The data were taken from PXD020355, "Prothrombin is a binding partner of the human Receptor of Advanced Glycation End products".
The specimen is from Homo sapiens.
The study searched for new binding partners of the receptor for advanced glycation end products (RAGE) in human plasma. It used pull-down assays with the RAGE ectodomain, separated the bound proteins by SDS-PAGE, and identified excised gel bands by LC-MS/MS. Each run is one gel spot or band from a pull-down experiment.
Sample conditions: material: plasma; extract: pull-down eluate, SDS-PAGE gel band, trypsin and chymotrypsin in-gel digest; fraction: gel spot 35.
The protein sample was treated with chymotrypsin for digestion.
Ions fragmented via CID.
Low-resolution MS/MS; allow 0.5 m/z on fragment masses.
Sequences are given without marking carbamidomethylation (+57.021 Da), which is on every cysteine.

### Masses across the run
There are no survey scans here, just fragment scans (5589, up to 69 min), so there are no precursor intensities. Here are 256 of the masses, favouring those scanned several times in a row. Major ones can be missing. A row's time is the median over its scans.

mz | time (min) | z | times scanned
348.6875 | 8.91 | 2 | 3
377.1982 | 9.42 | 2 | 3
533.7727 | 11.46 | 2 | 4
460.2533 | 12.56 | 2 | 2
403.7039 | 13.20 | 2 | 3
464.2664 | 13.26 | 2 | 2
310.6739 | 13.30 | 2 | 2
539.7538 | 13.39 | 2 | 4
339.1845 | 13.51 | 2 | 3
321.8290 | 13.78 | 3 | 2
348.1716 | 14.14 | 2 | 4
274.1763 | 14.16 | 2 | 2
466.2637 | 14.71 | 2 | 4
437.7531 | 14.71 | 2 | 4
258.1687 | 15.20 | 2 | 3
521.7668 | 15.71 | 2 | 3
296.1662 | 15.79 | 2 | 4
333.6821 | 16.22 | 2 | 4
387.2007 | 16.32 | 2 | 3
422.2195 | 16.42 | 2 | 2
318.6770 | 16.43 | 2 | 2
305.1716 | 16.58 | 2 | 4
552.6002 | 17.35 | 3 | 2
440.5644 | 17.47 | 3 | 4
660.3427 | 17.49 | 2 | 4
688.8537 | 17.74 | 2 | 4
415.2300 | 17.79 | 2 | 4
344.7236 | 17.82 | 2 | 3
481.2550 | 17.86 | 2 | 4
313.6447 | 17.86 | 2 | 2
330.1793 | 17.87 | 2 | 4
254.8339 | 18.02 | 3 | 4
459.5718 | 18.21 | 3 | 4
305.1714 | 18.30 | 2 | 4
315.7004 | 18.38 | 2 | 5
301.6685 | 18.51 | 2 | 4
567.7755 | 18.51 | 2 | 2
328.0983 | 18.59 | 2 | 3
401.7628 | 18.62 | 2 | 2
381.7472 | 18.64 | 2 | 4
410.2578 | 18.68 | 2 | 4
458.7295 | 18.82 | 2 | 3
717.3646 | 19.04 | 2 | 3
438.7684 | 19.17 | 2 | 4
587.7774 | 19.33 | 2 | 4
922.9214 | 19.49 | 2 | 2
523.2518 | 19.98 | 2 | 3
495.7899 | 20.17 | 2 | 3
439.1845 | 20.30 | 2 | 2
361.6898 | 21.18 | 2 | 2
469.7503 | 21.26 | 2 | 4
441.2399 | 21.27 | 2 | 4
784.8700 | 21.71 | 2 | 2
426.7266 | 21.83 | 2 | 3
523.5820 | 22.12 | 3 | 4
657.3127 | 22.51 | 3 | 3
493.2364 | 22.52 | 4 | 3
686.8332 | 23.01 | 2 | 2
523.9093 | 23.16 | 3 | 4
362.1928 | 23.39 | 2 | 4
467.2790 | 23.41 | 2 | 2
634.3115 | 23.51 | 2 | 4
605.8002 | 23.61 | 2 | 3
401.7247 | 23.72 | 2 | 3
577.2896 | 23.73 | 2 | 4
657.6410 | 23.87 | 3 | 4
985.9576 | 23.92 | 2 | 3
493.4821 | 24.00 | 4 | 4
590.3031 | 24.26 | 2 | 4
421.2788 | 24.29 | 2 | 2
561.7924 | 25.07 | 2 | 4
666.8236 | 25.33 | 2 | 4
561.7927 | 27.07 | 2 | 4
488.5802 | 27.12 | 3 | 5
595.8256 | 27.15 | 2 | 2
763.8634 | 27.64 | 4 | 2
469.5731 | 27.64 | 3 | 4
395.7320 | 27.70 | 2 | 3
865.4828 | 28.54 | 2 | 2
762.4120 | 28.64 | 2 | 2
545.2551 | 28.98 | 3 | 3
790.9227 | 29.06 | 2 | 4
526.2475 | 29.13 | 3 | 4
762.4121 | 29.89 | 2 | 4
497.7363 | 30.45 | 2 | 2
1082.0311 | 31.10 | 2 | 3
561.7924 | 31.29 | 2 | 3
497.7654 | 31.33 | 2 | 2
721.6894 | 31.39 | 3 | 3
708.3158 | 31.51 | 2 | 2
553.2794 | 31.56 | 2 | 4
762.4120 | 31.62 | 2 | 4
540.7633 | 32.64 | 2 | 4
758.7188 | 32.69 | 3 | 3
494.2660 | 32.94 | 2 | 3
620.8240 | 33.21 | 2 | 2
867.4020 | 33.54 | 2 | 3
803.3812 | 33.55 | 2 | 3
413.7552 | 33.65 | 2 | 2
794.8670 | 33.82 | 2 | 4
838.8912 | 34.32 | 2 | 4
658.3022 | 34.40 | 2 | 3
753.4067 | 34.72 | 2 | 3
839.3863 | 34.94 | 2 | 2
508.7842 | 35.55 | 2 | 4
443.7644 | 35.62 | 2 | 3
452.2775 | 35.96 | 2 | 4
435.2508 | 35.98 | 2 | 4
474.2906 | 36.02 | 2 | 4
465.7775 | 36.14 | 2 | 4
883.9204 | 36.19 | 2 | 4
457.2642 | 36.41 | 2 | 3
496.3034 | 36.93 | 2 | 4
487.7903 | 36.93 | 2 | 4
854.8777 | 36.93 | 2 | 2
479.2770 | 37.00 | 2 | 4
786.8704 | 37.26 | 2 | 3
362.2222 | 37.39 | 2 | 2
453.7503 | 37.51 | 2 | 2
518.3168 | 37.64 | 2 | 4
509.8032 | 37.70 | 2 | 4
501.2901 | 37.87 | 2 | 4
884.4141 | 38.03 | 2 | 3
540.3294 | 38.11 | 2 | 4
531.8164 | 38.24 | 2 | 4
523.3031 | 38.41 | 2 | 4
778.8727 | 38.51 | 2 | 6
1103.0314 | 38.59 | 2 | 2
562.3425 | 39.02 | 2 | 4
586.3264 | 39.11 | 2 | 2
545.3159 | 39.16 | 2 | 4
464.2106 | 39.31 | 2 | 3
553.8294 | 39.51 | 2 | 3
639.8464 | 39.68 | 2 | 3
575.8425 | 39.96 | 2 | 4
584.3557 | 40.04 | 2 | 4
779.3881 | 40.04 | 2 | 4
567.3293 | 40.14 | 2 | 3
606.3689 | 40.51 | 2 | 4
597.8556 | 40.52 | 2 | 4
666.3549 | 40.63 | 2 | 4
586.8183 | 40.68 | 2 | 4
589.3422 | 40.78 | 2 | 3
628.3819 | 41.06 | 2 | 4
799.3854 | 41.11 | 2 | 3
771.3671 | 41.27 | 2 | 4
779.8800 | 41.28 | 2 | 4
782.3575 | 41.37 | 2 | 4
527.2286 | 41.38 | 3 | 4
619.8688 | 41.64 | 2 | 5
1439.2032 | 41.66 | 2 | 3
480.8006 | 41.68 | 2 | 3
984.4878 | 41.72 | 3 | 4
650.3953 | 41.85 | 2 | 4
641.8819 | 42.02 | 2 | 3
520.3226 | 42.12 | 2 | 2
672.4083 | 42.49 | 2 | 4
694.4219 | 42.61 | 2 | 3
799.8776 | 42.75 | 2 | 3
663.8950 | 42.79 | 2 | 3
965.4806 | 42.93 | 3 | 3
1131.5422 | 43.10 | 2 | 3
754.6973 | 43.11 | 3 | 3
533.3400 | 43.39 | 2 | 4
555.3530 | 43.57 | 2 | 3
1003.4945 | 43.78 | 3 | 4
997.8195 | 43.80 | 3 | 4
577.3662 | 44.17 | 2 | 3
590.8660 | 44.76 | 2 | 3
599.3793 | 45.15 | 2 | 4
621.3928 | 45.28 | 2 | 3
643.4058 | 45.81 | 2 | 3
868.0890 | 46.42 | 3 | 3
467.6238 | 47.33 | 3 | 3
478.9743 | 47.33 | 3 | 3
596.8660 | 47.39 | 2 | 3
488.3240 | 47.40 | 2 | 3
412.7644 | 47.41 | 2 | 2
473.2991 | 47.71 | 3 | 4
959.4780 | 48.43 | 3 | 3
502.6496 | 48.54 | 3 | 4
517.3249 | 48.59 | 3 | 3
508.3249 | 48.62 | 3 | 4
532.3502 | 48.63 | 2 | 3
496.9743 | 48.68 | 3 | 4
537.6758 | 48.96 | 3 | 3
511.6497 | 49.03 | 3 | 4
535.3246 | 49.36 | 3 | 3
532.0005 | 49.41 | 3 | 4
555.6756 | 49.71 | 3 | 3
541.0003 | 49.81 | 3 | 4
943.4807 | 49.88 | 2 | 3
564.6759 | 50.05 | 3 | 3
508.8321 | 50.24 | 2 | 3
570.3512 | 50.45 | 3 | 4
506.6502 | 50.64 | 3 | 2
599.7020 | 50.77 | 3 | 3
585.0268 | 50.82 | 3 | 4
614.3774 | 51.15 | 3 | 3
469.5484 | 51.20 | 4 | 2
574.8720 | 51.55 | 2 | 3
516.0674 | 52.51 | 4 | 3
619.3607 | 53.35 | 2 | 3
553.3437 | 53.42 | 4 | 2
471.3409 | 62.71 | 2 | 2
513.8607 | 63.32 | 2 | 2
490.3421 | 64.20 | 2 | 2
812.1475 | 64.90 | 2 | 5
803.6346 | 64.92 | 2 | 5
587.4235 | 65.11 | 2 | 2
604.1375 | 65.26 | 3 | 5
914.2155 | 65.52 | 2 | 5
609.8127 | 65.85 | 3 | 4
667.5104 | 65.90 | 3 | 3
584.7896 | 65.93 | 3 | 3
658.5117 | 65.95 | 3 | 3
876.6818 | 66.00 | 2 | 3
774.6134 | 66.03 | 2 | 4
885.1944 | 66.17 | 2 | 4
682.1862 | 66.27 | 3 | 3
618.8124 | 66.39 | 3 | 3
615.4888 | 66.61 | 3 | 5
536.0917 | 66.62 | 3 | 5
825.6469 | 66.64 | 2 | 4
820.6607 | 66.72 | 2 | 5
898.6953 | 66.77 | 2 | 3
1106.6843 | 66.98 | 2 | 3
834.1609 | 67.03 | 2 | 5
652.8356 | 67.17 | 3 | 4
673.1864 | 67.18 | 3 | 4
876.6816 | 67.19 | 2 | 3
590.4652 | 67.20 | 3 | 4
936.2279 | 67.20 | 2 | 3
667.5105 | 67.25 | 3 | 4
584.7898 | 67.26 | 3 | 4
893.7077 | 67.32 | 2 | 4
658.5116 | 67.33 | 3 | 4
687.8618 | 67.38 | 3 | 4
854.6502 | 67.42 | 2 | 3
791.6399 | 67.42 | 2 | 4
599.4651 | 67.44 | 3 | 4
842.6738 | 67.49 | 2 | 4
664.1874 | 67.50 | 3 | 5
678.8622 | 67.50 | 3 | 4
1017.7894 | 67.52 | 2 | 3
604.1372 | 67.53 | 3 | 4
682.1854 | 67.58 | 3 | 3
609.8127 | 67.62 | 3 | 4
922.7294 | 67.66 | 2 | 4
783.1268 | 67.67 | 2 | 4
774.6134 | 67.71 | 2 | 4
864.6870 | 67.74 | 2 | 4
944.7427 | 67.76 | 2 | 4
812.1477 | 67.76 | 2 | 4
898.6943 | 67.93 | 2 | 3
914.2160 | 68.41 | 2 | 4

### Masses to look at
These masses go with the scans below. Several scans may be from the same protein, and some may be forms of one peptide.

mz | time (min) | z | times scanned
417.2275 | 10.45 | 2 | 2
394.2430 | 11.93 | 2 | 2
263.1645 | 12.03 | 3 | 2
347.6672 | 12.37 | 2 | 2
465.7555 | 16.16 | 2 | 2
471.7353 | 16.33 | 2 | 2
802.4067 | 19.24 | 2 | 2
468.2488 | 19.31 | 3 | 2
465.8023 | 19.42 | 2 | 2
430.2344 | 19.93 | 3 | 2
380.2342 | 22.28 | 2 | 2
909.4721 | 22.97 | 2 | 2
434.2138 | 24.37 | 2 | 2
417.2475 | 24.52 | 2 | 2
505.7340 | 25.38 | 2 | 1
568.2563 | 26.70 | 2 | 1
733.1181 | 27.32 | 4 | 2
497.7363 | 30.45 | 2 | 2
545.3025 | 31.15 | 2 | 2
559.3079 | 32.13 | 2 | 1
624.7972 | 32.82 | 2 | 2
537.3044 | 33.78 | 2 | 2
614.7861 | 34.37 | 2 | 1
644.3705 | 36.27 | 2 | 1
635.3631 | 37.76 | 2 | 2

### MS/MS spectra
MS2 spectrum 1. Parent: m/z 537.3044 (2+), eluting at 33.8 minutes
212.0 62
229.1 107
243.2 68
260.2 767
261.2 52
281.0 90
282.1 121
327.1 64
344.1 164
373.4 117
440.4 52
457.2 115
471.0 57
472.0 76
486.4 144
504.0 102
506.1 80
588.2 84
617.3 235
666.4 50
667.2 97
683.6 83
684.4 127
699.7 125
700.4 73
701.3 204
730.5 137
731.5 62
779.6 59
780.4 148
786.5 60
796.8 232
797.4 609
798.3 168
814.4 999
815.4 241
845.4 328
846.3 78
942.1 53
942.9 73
Top hit: NNDIMLIKL 99%
Annotation: [(814.4, "b7"), (260.2, "y2"), (797.4, "b7-NH3"), (845.4, "y7"), (815.4, "b7 isotope"), (617.3, "y5"), (701.3, "b6"), (798.3, "b7-NH3 isotope"), (344.1, "b3"), (486.4, "y4"), (730.5, "y6"), (373.4, "y3"), (457.2, "b4"), (229.1, "b2"), (588.2, "b5"), (846.3, "y7 isotope"), (243.2, "y2-NH3"), (327.1, "b3-NH3"), (731.5, "y6 isotope"), (212.0, "b2-NH3"), (786.5, "a7")]

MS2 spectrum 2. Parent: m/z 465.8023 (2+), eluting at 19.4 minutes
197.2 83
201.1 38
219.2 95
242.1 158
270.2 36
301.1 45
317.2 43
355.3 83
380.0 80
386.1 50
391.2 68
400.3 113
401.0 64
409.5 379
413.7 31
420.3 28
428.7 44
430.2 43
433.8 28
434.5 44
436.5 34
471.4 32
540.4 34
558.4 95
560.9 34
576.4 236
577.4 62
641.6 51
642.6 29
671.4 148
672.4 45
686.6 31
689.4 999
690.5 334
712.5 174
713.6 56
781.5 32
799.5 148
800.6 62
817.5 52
Top hit: IKLKSAASL 99%
Annotation: [(689.4, "y7"), (409.5, "y8++"), (690.5, "y7 isotope"), (576.4, "y6"), (712.5, "b7"), (242.1, "b2"), (671.4, "y7-H2O"), (799.5, "b8"), (400.3, "b8++ or y8-H2O++"), (558.4, "y6-H2O"), (219.2, "y2"), (355.3, "b3"), (577.4, "y6 isotope"), (713.6, "b7 isotope"), (817.5, "y8"), (641.6, "b6"), (430.2, "y5-H2O"), (201.1, "y2-H2O"), (781.5, "b8-H2O")]

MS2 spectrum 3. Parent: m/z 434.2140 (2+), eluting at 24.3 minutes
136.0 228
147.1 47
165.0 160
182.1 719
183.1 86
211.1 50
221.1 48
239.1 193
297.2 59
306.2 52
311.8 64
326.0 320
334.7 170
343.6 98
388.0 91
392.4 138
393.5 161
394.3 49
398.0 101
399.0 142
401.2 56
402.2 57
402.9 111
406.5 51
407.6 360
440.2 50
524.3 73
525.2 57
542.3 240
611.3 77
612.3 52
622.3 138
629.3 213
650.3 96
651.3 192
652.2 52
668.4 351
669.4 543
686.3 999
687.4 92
Top hit: QVSLNSGY 99%
Annotation: [(686.3, "b7"), (182.1, "y1"), (668.4, "b7-H2O"), (326.0, "y3"), (542.3, "b5"), (136.0, "imm(Y)"), (629.3, "b6"), (239.1, "y2"), (165.0, "y1-NH3"), (622.3, "y6-H2O"), (687.4, "b7 isotope"), (611.3, "b6-H2O"), (524.3, "b5-H2O"), (297.2, "b3-H2O"), (440.2, "y4"), (211.1, "b2-NH3"), (221.1, "y2-H2O")]

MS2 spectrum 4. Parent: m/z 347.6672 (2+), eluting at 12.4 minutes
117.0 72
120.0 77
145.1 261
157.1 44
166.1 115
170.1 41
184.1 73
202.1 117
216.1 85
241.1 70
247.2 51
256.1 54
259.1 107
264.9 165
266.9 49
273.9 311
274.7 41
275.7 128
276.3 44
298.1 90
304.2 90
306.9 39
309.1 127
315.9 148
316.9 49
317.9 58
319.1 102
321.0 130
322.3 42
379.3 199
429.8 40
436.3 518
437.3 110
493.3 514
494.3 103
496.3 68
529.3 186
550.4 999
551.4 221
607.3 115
Top hit: SGGGGGRF 99%
Annotation: [(550.4, "y6"), (436.3, "y4"), (493.3, "y5"), (145.1, "b2"), (551.4, "y6 isotope"), (379.3, "y3"), (529.3, "b7"), (275.7, "y6++"), (202.1, "b3"), (166.1, "y1"), (607.3, "y7"), (437.3, "y4 isotope"), (259.1, "b4"), (494.3, "y5 isotope"), (298.1, "b5-H2O"), (304.2, "y2-H2O or y7++"), (120.0, "imm(F)"), (184.1, "b3-H2O"), (241.1, "b4-H2O"), (247.2, "y5++"), (322.3, "y2")]

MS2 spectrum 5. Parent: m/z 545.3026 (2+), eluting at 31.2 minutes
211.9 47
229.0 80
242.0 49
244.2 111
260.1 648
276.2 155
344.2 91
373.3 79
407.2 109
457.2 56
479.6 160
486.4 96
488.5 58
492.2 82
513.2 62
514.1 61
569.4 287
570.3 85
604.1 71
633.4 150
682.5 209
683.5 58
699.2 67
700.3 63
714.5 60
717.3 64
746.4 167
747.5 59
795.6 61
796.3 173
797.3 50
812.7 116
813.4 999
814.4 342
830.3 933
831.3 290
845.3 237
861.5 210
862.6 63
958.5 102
Against scan 1, the neutral mass is about 16.00 Da heavier. Shared peaks include that scan's b2, b3, b4, y2, y3 and y4. Moved by the same mass: that scan's b5 to 604.1, b6 to 717.3, b7 to 830.3, y5 to 633.4, y6 to 746.4.
Top hit: NNDIM[+15.9949]LIKL 99%
Annotation: [(813.4, "b7-NH3"), (830.3, "b7"), (260.1, "y2"), (814.4, "b7-NH3 isotope"), (831.3, "b7 isotope"), (861.5, "y7"), (746.4, "y6"), (633.4, "y5"), (958.5, "b8"), (486.4, "y4"), (344.2, "b3"), (229.0, "b2"), (373.3, "y3"), (604.1, "b5"), (699.2, "b6-H2O"), (717.3, "b6"), (862.6, "y7 isotope"), (747.5, "y6 isotope"), (457.2, "b4"), (242.0, "y2-H2O"), (211.9, "b2-NH3")]

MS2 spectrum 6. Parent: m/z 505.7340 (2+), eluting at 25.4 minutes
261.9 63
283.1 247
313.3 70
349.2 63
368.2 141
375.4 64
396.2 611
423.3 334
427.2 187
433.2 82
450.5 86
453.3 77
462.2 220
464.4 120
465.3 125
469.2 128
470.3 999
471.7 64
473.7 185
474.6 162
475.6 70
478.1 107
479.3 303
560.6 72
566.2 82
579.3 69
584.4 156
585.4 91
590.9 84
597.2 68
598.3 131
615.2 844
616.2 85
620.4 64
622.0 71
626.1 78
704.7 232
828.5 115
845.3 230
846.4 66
Top hit: PGQITSNM[+15.9949]F 99%
Annotation: [(615.2, "y5"), (396.2, "b4"), (479.3, "b5-H2O"), (283.1, "b3"), (845.3, "b8"), (427.2, "y3"), (584.4, "b6"), (368.2, "a4"), (598.3, "y5-NH3"), (616.2, "y5 isotope"), (566.2, "b6-H2O"), (313.3, "y2"), (597.2, "y5-H2O"), (846.4, "b8 isotope")]

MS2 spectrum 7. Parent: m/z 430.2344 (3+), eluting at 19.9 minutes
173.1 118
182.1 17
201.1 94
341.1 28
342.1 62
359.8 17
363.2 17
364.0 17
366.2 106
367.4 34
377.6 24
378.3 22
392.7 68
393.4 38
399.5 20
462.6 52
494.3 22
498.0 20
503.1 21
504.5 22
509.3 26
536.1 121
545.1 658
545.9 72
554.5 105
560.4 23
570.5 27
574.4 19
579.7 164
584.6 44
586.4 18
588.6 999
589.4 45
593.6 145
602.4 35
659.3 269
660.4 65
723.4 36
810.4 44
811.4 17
Top hit: ISASKSIVHPSY 99%
Annotation: [(588.6, "y11++"), (545.1, "y10++"), (579.7, "y11-H2O++ or y11-NH3++"), (536.1, "y10-H2O++"), (173.1, "a2"), (366.2, "y3"), (554.5, "b11++"), (201.1, "b2"), (602.4, "y5"), (367.4, "y3 isotope"), (509.3, "y9++"), (503.1, "y4"), (574.4, "b6"), (182.1, "y1")]

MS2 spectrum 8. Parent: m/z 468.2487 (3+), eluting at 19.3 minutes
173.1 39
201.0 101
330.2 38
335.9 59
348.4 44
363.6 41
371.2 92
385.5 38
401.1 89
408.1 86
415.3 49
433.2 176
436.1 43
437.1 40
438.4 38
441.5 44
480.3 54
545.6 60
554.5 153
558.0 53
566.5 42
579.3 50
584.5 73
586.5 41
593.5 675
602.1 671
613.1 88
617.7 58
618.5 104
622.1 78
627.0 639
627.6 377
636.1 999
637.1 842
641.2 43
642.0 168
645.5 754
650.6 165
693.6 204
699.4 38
Relative to scan 7, the neutral mass is about 114.04 Da heavier. Shared peaks include scan 7's b2 and b11++. Moved by the same mass, divided by the ion's charge: that scan's y3 to 480.3 (y4 here), y9++ to 566.5 (y10++ here), y10++ to 602.1 (y11++ here), y11++ to 645.5 (y12++ here).
Top hit: ISASKSIVHPSYN 99%
Annotation: [(636.1, "b12++"), (645.5, "y12++"), (602.1, "y11++"), (627.0, "b12-H2O++"), (554.5, "b11++"), (201.0, "b2"), (480.3, "y4"), (415.3, "y7++"), (566.5, "y10++")]

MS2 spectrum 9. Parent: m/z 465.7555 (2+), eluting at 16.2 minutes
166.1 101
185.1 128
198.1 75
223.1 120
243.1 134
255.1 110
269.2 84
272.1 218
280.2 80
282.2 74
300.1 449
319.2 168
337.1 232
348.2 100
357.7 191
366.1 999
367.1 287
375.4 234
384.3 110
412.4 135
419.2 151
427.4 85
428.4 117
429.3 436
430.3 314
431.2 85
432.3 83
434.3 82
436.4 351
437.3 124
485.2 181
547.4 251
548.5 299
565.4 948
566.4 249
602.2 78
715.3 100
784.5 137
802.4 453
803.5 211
Against scan 7, this peptide measures about 358.18 Da lighter. The peaks in common include that scan's y3 and y5. Moved by the same mass, divided by the ion's charge: scan 7's b11++ to 375.4 (b7++ here).
Top hit: KSIVHPSY 99%
Annotation: [(366.1, "y3"), (565.4, "b5"), (802.4, "y7"), (367.1, "y3 isotope"), (547.4, "b5-H2O"), (566.4, "b5 isotope"), (375.4, "b7++"), (803.5, "y7 isotope"), (485.2, "y4-H2O"), (784.5, "y7-H2O"), (428.4, "b4"), (715.3, "y6"), (348.2, "y3-H2O"), (269.2, "y2"), (602.2, "y5"), (198.1, "b2-H2O")]

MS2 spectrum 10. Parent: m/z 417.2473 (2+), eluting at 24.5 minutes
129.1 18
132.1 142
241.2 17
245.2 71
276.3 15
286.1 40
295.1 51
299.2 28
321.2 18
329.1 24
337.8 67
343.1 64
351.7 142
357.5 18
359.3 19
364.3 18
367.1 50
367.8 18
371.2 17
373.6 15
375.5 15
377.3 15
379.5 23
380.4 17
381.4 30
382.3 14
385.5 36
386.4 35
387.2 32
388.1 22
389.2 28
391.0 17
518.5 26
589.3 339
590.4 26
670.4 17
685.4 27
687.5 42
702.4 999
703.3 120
Top hit: KFQNALL 75%; else something else 25%
Annotation: [(702.4, "b6"), (589.3, "b5"), (351.7, "b6++"), (132.1, "y1"), (703.3, "b6 isotope"), (245.2, "y2"), (299.2, "y3-NH3"), (685.4, "b6-NH3"), (590.4, "b5 isotope")]

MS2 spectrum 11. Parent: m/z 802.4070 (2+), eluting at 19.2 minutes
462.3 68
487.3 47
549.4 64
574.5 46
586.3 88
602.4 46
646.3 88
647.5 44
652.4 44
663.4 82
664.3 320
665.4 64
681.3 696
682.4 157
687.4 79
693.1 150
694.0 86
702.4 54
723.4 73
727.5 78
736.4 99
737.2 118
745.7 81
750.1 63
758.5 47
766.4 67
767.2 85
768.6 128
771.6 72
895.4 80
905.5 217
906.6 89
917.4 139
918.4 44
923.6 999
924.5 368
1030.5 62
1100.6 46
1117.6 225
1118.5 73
Relative to scan 8, this peptide measures about 201.08 Da heavier. Shifted by that mass, divided by the ion's charge: scan 8's b12++ to 736.4 (b14++ here), y4 to 681.3 (y6 here), y11++ to 702.4 (y13++ here).
Top hit: ISASKSIVHPSYNSN 99%
Annotation: [(923.6, "b9"), (681.3, "y6"), (924.5, "b9 isotope"), (664.3, "y6-NH3"), (1117.6, "y10"), (905.5, "b9-H2O"), (682.4, "y6 isotope"), (693.1, "b13++"), (917.4, "y8"), (768.6, "b8-H2O"), (736.4, "b14++"), (906.6, "b9-H2O isotope"), (663.4, "y6-H2O"), (687.4, "b7"), (1118.5, "y10 isotope"), (462.3, "b9++"), (665.4, "y6-NH3 isotope"), (1030.5, "y9"), (702.4, "y13++"), (487.3, "b5"), (758.5, "a8"), (574.5, "b6"), (1100.6, "y10-NH3"), (918.4, "y8 isotope")]

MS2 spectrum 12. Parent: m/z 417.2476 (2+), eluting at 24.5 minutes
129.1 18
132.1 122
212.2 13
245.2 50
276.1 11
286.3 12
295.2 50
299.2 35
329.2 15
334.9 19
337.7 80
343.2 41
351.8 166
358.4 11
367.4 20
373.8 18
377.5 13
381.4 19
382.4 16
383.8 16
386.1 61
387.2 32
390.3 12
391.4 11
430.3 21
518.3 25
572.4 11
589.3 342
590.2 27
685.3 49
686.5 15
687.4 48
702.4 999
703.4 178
Top hit: KFQNALL 90%
Annotation: [(702.4, "b6"), (589.3, "b5"), (703.4, "b6 isotope"), (351.8, "b6++"), (132.1, "y1"), (295.2, "b5++"), (245.2, "y2"), (685.3, "b6-NH3"), (687.4, "y6-H2O"), (299.2, "y3-NH3"), (590.2, "b5 isotope"), (518.3, "b4"), (430.3, "y4"), (686.5, "b6-NH3 isotope")]

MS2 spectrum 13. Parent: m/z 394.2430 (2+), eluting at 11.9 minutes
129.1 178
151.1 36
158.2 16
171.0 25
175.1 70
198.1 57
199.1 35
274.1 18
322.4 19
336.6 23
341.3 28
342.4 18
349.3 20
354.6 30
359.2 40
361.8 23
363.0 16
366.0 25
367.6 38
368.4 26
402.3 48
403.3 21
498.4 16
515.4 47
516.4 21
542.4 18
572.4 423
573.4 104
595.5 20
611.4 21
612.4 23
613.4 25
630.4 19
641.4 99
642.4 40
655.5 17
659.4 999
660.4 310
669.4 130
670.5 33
Top hit: KSGIQVR 99%
Annotation: [(659.4, "y6"), (572.4, "y5"), (660.4, "y6 isotope"), (573.4, "y5 isotope"), (641.4, "y6-H2O"), (175.1, "y1"), (198.1, "b2-H2O"), (402.3, "y3"), (515.4, "y4"), (368.4, "b4-H2O"), (613.4, "b6"), (516.4, "y4 isotope"), (595.5, "b6-H2O")]

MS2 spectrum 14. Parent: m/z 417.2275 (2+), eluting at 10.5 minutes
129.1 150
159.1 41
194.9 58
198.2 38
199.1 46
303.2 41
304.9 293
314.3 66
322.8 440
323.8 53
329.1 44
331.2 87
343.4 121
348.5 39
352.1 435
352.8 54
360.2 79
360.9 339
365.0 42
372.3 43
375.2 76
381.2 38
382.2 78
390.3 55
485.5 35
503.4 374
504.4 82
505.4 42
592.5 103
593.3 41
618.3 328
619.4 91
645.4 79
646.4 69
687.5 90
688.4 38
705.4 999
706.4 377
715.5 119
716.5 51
Top hit: KSDQSRL 99%
Annotation: [(705.4, "y6"), (352.1, "b6++"), (706.4, "y6 isotope"), (503.4, "y4"), (618.3, "y5"), (619.4, "y5 isotope"), (331.2, "b3"), (504.4, "y4 isotope"), (375.2, "y3"), (199.1, "b2-NH3"), (303.2, "a3"), (198.2, "b2-H2O")]

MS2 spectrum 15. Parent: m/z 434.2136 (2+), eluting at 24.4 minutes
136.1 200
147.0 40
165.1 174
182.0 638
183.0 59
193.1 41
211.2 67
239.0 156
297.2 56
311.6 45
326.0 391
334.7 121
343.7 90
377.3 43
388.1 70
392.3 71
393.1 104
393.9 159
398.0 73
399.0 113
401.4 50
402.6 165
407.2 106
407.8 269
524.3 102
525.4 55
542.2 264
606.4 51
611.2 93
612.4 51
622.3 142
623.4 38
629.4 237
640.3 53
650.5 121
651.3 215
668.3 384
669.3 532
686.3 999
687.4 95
Same precursor as scan 3 and at about the same time. Recurring here: that scan's b5, b6, b7, y1, y2 and y3.
Top hit: QVSLNSGY 99%
Annotation: [(686.3, "b7"), (182.0, "y1"), (669.3, "b7-NH3"), (326.0, "y3"), (668.3, "b7-H2O"), (542.2, "b5"), (629.4, "b6"), (136.1, "imm(Y)"), (239.0, "y2"), (622.3, "y6-H2O"), (524.3, "b5-H2O"), (687.4, "b7 isotope"), (611.2, "b6-H2O"), (211.2, "b2-NH3"), (297.2, "b3-H2O"), (640.3, "y6"), (623.4, "y6-H2O isotope")]

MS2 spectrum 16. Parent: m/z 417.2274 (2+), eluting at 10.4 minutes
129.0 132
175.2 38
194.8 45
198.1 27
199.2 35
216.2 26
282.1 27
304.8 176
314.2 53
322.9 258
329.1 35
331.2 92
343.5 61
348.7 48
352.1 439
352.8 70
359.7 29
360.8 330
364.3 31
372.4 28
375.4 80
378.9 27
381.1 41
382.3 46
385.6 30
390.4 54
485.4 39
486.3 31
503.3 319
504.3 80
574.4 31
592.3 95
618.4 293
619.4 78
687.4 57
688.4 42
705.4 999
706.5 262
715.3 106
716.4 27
Same precursor as scan 14 and at about the same time. The peaks in common include scan 14's b3, b6++, y3, y4, y5 and y6.
Top hit: KSDQSRL 99%
Annotation: [(705.4, "y6"), (352.1, "b6++"), (503.3, "y4"), (618.4, "y5"), (706.5, "y6 isotope"), (331.2, "b3"), (375.4, "y3"), (504.3, "y4 isotope"), (619.4, "y5 isotope"), (687.4, "y6-H2O"), (314.2, "b3-NH3"), (485.4, "y4-H2O"), (199.2, "b2-NH3"), (198.1, "b2-H2O"), (216.2, "b2")]

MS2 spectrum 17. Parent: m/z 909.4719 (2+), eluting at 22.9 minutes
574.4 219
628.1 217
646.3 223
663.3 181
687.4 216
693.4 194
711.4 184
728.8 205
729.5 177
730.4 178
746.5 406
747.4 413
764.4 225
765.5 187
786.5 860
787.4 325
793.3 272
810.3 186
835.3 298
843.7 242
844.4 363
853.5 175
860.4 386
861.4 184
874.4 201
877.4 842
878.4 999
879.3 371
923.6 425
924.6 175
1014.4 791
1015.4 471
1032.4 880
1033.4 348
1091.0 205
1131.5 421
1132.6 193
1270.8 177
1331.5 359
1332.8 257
Relative to scan 11, this peptide measures about 214.13 Da heavier. Recurring here: scan 11's b6, b7 and b9. Shifted by that mass: that scan's y8 to 1131.5 (y10 here), y10 to 1331.5 (y12 here).
Top hit: ISASKSIVHPSYNSNTL 99%
Annotation: [(1032.4, "y9"), (786.5, "b8"), (923.6, "b9"), (1131.5, "y10"), (1331.5, "y12"), (1033.4, "y9 isotope"), (787.4, "b8 isotope"), (574.4, "b6"), (687.4, "b7"), (1132.6, "y10 isotope"), (711.4, "y6"), (730.4, "y13++"), (1270.8, "b12"), (924.6, "b9 isotope")]

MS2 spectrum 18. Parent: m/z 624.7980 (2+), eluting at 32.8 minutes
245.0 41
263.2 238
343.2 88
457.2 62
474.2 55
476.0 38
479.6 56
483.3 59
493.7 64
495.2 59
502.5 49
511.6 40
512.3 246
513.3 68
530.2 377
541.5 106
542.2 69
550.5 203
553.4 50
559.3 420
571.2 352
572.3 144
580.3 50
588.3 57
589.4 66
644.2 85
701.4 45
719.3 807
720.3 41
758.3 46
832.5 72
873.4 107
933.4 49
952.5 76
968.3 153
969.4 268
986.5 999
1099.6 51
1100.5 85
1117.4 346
Top hit: NSNTLNNDIML 99%
Annotation: [(986.5, "b9"), (719.3, "y6"), (530.2, "b5"), (1117.4, "b10"), (969.4, "b9-NH3"), (512.3, "b5-H2O"), (263.2, "y2"), (968.3, "b9-H2O"), (873.4, "b8"), (1100.5, "b10-NH3"), (644.2, "b6"), (832.5, "y7"), (588.3, "y5-NH3"), (933.4, "y8"), (758.3, "b7"), (701.4, "y6-H2O"), (720.3, "y6 isotope"), (245.0, "y2-H2O")]

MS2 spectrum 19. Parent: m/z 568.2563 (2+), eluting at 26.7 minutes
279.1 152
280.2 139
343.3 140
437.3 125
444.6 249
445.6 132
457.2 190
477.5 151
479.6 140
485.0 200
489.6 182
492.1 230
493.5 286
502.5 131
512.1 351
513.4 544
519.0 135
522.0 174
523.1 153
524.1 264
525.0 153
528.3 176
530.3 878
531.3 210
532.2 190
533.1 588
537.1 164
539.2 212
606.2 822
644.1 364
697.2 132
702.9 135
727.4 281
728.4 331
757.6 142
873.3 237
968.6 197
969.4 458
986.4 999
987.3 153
Against scan 18, the neutral mass is about 113.08 Da lighter. Recurring here: that scan's b5, b6, b8 and b9. Moved by the same mass: scan 18's y6 to 606.2 (y5 here).
Top hit: NSNTLNNDIM 90%
Annotation: [(986.4, "b9"), (530.3, "b5"), (606.2, "y5"), (969.4, "b9-NH3"), (644.1, "b6"), (512.1, "b5-H2O"), (873.3, "b8"), (492.1, "y4"), (531.3, "b5 isotope"), (987.3, "b9 isotope")]

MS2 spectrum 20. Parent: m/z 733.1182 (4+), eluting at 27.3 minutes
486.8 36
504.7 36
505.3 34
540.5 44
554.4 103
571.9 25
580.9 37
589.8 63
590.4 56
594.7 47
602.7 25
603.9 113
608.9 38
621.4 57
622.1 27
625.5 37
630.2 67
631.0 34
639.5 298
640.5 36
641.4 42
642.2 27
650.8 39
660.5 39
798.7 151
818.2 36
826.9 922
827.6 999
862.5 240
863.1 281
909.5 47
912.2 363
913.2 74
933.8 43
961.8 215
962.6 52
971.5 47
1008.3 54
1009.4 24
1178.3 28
Top hit: KPNHKDYYNCSAMVSKAARQEKRF selected as M+1 30%; else something else 70%
Annotation: [(827.6, "b21+++"), (580.9, "b9++")]

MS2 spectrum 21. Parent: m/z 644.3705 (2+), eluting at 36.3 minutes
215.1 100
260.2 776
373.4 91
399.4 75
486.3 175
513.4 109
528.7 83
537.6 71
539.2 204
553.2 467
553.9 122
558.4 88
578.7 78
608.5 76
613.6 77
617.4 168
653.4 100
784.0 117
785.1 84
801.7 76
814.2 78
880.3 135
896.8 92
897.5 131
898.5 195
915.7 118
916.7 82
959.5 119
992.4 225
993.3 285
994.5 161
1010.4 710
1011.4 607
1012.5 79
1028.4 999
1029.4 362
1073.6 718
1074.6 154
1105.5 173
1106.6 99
Compared with scan 1, this peptide measures about 214.13 Da heavier. Shared peaks include scan 1's y2, y3, y4 and y5. Shifted by that mass: that scan's b3 to 558.4 (b5 here), b7 to 1028.4 (b9 here).
Top hit: TLNNDIMLIKL 99%
Annotation: [(1028.4, "b9"), (260.2, "y2"), (1073.6, "y9"), (1029.4, "b9 isotope"), (898.5, "b8-NH3"), (486.3, "y4"), (617.4, "y5"), (1074.6, "y9 isotope"), (897.5, "b8-H2O"), (959.5, "y8"), (653.4, "b6-H2O"), (215.1, "b2"), (373.4, "y3"), (558.4, "b5"), (578.7, "b10++"), (537.6, "y9++")]

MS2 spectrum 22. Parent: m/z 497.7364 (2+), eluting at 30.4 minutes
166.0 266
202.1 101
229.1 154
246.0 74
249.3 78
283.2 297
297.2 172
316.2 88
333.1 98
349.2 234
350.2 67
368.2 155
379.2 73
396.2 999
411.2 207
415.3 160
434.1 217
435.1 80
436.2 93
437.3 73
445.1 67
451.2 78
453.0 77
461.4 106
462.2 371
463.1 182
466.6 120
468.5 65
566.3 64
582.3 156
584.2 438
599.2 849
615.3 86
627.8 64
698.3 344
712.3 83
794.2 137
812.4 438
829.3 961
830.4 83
Against scan 6, the neutral mass is about 16.00 Da lighter. Recurring here: scan 6's b3, b4 and b6. Shifted by that mass: scan 6's b8 to 829.3, y2 to 297.2, y3 to 411.2, y5 to 599.2.
Top hit: PGQITSNMF 99%
Annotation: [(396.2, "b4"), (829.3, "b8"), (599.2, "y5"), (584.2, "b6"), (698.3, "b7"), (283.2, "b3"), (166.0, "y1"), (411.2, "y3"), (297.2, "y2"), (368.2, "a4"), (712.3, "y6"), (830.4, "b8 isotope"), (379.2, "b4-NH3"), (566.3, "b6-H2O")]

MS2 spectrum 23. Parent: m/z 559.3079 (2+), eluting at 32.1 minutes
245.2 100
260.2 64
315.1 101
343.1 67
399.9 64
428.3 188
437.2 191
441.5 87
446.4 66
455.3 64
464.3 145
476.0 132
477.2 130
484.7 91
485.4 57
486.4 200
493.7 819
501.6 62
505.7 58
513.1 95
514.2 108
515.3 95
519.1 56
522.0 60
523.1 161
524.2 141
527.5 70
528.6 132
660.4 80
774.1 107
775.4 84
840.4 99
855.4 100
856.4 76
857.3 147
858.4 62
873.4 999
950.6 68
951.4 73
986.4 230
Top hit: TQISETNVIL 99%
Annotation: [(873.4, "b8"), (986.4, "b9"), (315.1, "a3"), (855.4, "b8-H2O"), (245.2, "y2"), (775.4, "y7"), (660.4, "b6"), (343.1, "b3")]

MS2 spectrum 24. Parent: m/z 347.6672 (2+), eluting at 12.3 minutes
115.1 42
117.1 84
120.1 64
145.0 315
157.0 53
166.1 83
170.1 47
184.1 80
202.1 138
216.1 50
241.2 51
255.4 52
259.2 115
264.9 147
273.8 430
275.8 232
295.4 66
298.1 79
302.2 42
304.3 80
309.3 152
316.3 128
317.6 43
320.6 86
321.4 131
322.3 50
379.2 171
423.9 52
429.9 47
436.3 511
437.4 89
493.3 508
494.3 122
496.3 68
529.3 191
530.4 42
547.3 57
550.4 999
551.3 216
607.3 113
The same precursor as scan 4 and at about the same time. Shared peaks include scan 4's b7, y1, y3, y4, y5, y6, y6++ and y7.
Top hit: SGGGGGRF 99%
Annotation: [(550.4, "y6"), (436.3, "y4"), (493.3, "y5"), (145.0, "b2"), (275.8, "y6++"), (551.3, "y6 isotope"), (529.3, "b7"), (379.2, "y3"), (202.1, "b3"), (494.3, "y5 isotope"), (259.2, "b4"), (607.3, "y7"), (437.4, "y4 isotope"), (117.1, "a2"), (166.1, "y1"), (304.3, "y7++ or y2-H2O"), (184.1, "b3-H2O"), (298.1, "b5-H2O"), (120.1, "imm(F)"), (241.2, "b4-H2O"), (530.4, "b7 isotope")]

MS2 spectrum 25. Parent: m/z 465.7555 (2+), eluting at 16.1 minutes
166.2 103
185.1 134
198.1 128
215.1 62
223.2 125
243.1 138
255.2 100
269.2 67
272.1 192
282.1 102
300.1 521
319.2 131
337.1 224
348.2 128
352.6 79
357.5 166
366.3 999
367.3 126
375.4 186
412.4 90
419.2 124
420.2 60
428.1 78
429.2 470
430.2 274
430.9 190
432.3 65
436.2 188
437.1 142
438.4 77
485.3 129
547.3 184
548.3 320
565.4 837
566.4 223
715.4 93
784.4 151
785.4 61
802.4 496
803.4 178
The same precursor as scan 9 and at about the same time. Recurring here: that scan's b4, b5, b7++, y2, y3, y6 and y7.
Top hit: KSIVHPSY 99%
Annotation: [(366.3, "y3"), (565.4, "b5"), (802.4, "y7"), (548.3, "b5-NH3"), (566.4, "b5 isotope"), (375.4, "b7++"), (547.3, "b5-H2O"), (803.4, "y7 isotope"), (784.4, "y7-H2O"), (198.1, "b2-H2O"), (348.2, "y3-H2O"), (367.3, "y3 isotope"), (715.4, "y6"), (428.1, "b4"), (269.2, "y2"), (785.4, "y7-H2O isotope")]

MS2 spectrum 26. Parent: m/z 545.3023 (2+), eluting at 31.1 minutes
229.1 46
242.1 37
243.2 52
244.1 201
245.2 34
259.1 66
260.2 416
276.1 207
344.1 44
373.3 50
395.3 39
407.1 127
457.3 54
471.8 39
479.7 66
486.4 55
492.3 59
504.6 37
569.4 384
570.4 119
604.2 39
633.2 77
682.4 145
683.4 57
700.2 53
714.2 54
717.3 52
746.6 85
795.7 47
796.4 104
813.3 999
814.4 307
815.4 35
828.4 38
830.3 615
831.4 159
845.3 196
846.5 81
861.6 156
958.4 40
Same precursor as scan 5 and at about the same time. Recurring here: scan 5's b5, b6, b7, y2, y3, y4, y6 and y7.
Top hit: NNDIM[+15.9949]LIKL 99%
Annotation: [(830.3, "b7"), (260.2, "y2"), (244.1, "y4++"), (831.4, "b7 isotope"), (861.6, "y7"), (746.6, "y6"), (486.4, "y4"), (457.3, "b4"), (717.3, "b6"), (243.2, "y2-NH3"), (373.3, "y3"), (229.1, "b2"), (344.1, "b3"), (604.2, "b5")]

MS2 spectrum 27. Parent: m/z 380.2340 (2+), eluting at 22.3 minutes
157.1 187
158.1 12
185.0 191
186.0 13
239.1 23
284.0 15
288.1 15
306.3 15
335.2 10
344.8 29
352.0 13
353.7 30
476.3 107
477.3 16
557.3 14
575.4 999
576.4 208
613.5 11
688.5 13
Top hit: ALVDTLK 85%; else something else 15%
Annotation: [(575.4, "y5"), (576.4, "y5 isotope"), (185.0, "b2"), (157.1, "a2"), (476.3, "y4"), (344.8, "y6++"), (239.1, "y4++"), (477.3, "y4 isotope")]

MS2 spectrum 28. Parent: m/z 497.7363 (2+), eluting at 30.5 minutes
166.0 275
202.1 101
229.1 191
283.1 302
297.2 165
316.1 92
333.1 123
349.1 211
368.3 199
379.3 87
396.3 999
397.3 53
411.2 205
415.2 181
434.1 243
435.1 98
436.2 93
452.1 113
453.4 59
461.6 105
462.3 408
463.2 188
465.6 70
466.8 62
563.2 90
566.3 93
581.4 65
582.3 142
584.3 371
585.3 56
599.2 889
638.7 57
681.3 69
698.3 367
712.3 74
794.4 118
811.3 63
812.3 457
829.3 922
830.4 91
Same precursor as scan 22 and at about the same time. Recurring here: that scan's b6, b7, b8, y1, y2, y3, y5 and y6.
Top hit: PGQITSNMF 99%
Annotation: [(396.3, "b4"), (829.3, "b8"), (599.2, "y5"), (584.3, "b6"), (698.3, "b7"), (283.1, "b3"), (166.0, "y1"), (411.2, "y3"), (297.2, "y2"), (582.3, "y5-NH3"), (566.3, "b6-H2O"), (830.4, "b8 isotope"), (712.3, "y6"), (681.3, "b7-NH3"), (811.3, "b8-H2O"), (585.3, "b6 isotope"), (397.3, "b4 isotope")]

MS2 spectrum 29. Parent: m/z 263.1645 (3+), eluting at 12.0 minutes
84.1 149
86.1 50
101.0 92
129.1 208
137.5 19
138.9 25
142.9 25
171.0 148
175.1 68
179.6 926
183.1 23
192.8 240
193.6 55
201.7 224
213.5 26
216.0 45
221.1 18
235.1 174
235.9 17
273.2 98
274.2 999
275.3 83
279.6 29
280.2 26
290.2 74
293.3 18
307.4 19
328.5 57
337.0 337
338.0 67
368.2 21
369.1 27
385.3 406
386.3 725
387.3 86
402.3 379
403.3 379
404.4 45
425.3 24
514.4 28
Top hit: KSGIQVR 99%
Annotation: [(274.2, "y2"), (386.3, "b4"), (385.3, "y3-NH3"), (402.3, "y3"), (201.7, "y3++"), (273.2, "b3"), (101.0, "a1"), (387.3, "b4 isotope"), (175.1, "y1"), (86.1, "imm(L/I)"), (216.0, "b2"), (514.4, "b5"), (368.2, "b4-H2O")]

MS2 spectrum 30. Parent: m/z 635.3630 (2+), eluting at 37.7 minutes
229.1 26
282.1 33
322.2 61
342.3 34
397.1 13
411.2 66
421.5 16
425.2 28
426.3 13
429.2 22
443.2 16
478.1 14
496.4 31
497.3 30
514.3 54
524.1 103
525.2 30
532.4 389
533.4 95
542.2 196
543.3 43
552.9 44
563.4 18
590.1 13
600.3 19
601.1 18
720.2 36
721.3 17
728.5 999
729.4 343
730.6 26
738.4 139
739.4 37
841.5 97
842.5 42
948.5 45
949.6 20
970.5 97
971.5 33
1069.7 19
Top hit: EAVELPVPIRF 99%
Annotation: [(728.5, "y6"), (532.4, "y4"), (729.4, "y6 isotope"), (542.2, "b5"), (738.4, "b7"), (524.1, "b5-H2O"), (841.5, "y7"), (970.5, "y8"), (533.4, "y4 isotope"), (411.2, "b4-H2O"), (322.2, "y2"), (948.5, "b9"), (552.9, "b10++"), (543.3, "b5 isotope"), (842.5, "y7 isotope"), (739.4, "b7 isotope"), (720.2, "b7-H2O"), (971.5, "y8 isotope"), (282.1, "b3-H2O"), (525.2, "b5-H2O isotope"), (429.2, "b4"), (949.6, "b9 isotope"), (721.3, "b7-H2O isotope")]

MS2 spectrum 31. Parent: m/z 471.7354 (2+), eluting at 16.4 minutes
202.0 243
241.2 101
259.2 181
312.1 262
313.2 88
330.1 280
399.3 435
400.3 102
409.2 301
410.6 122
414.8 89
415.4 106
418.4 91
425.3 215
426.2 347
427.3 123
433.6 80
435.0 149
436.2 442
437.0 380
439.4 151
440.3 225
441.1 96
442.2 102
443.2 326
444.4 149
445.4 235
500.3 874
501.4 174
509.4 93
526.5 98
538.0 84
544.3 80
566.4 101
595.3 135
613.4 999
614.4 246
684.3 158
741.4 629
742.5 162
Top hit: NSGALTSGVH 99%
Annotation: [(613.4, "y6"), (500.3, "y5"), (741.4, "y8"), (399.3, "y4"), (443.2, "b5"), (330.1, "b4"), (312.1, "y3 or b4-H2O"), (614.4, "y6 isotope"), (202.0, "b2"), (425.3, "b5-H2O"), (259.2, "b3"), (501.4, "y5 isotope"), (742.5, "y8 isotope"), (684.3, "y7"), (595.3, "y6-H2O"), (400.3, "y4 isotope"), (241.2, "b3-H2O"), (414.8, "y9++"), (544.3, "b6")]

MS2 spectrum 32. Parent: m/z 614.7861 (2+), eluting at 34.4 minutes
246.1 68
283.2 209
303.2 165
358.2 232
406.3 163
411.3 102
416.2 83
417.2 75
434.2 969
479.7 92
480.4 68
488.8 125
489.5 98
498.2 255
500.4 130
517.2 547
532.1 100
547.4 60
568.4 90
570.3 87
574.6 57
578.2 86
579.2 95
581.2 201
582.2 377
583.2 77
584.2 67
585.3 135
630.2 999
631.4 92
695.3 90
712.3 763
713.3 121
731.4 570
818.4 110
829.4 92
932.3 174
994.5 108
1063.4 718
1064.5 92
Relative to scan 22, this peptide measures about 234.10 Da heavier. Recurring here: scan 22's y3 and y6. Shifted by that mass: scan 22's b3 to 517.2 (b5 here), b4 to 630.2 (b6 here), b6 to 818.4 (b8 here), b7 to 932.3 (b9 here), b8 to 1063.4 (b10 here).
Top hit: AYPGQITSNMF 99%
Annotation: [(630.2, "b6"), (712.3, "y6"), (1063.4, "b10"), (731.4, "b7"), (517.2, "b5"), (582.2, "y5-NH3"), (498.2, "y4"), (581.2, "y5-H2O"), (932.3, "b9"), (818.4, "b8"), (994.5, "y9"), (411.3, "y3"), (631.4, "b6 isotope"), (1064.5, "b10 isotope"), (695.3, "y6-NH3"), (583.2, "y5-NH3 isotope")]

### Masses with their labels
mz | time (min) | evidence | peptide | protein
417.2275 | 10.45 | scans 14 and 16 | KSDQSRL | KRT1 (or a close relative), a contaminant
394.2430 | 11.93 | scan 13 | KSGIQVR | PRSS1 of Bos taurus, a contaminant
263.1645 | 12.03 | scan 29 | KSGIQVR | PRSS1 of Bos taurus, a contaminant
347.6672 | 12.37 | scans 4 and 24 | SGGGGGRF | KRT1 (or a close relative), a contaminant
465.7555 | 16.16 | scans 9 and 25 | KSIVHPSY | PRSS1 of Bos taurus, a contaminant
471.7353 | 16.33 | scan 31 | NSGALTSGVH | Immunoglobulin gamma-1 heavy chain (P0DOX5) (or a close relative)
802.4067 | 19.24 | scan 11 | ISASKSIVHPSYNSN | PRSS1 of Bos taurus, a contaminant
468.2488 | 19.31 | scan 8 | ISASKSIVHPSYN | PRSS1 of Bos taurus, a contaminant
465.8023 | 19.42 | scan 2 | IKLKSAASL | PRSS1 of Bos taurus, a contaminant
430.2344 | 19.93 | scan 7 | ISASKSIVHPSY | PRSS1 of Bos taurus, a contaminant
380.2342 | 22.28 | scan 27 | ALVDTLK | -
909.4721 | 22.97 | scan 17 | ISASKSIVHPSYNSNTL | PRSS1 of Bos taurus, a contaminant
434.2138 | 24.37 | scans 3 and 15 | QVSLNSGY | PRSS1 of Bos taurus (or a close relative), a contaminant
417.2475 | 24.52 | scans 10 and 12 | KFQNALL | -
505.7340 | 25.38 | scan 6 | PGQITSNM[+15.9949]F | PRSS1 of Bos taurus, a contaminant
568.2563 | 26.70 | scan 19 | NSNTLNNDIM | PRSS1 of Bos taurus, a contaminant
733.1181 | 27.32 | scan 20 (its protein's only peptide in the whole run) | KPNHKDYYNCSAMVSKAARQEKRF selected as M+1 (only a guess) | CUL9, if the peptide is right (rests on one peptide)
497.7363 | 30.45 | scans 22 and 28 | PGQITSNMF | PRSS1 of Bos taurus, a contaminant
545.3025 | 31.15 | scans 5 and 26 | NNDIM[+15.9949]LIKL | PRSS1 of Bos taurus (or a close relative), a contaminant
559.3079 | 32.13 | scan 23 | TQISETNVIL | KRT1 (or a close relative), a contaminant
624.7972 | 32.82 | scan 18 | NSNTLNNDIML | PRSS1 of Bos taurus, a contaminant
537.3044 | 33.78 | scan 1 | NNDIMLIKL | PRSS1 of Bos taurus (or a close relative), a contaminant
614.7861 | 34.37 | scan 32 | AYPGQITSNMF | PRSS1 of Bos taurus, a contaminant
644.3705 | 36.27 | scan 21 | TLNNDIMLIKL | PRSS1 of Bos taurus, a contaminant
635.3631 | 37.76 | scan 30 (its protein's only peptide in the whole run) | EAVELPVPIRF | SLC4A1 (rests on one peptide)

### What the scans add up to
- Scans 1, 2, 3, 5, 6, 7, 8, 9, 11, 13, 15, 17, 18, 19, 21, 22, 25, 26, 28, 29 and 32: 14 peptides of Serine protease 1 (PRSS1, P00760, Bos taurus), a common contaminant. These scans cover residues 38-45, 66-72, 88-119 and 174-184 of its 246 residues. 2 of the peptides could also come from a close relative.
- Scans 4, 14, 16, 23 and 24: 3 peptides of Keratin, type II cytoskeletal 1 (KRT1, P04264), a common contaminant. These scans cover residues 39-46, 246-252 and 328-337 of its 644 residues.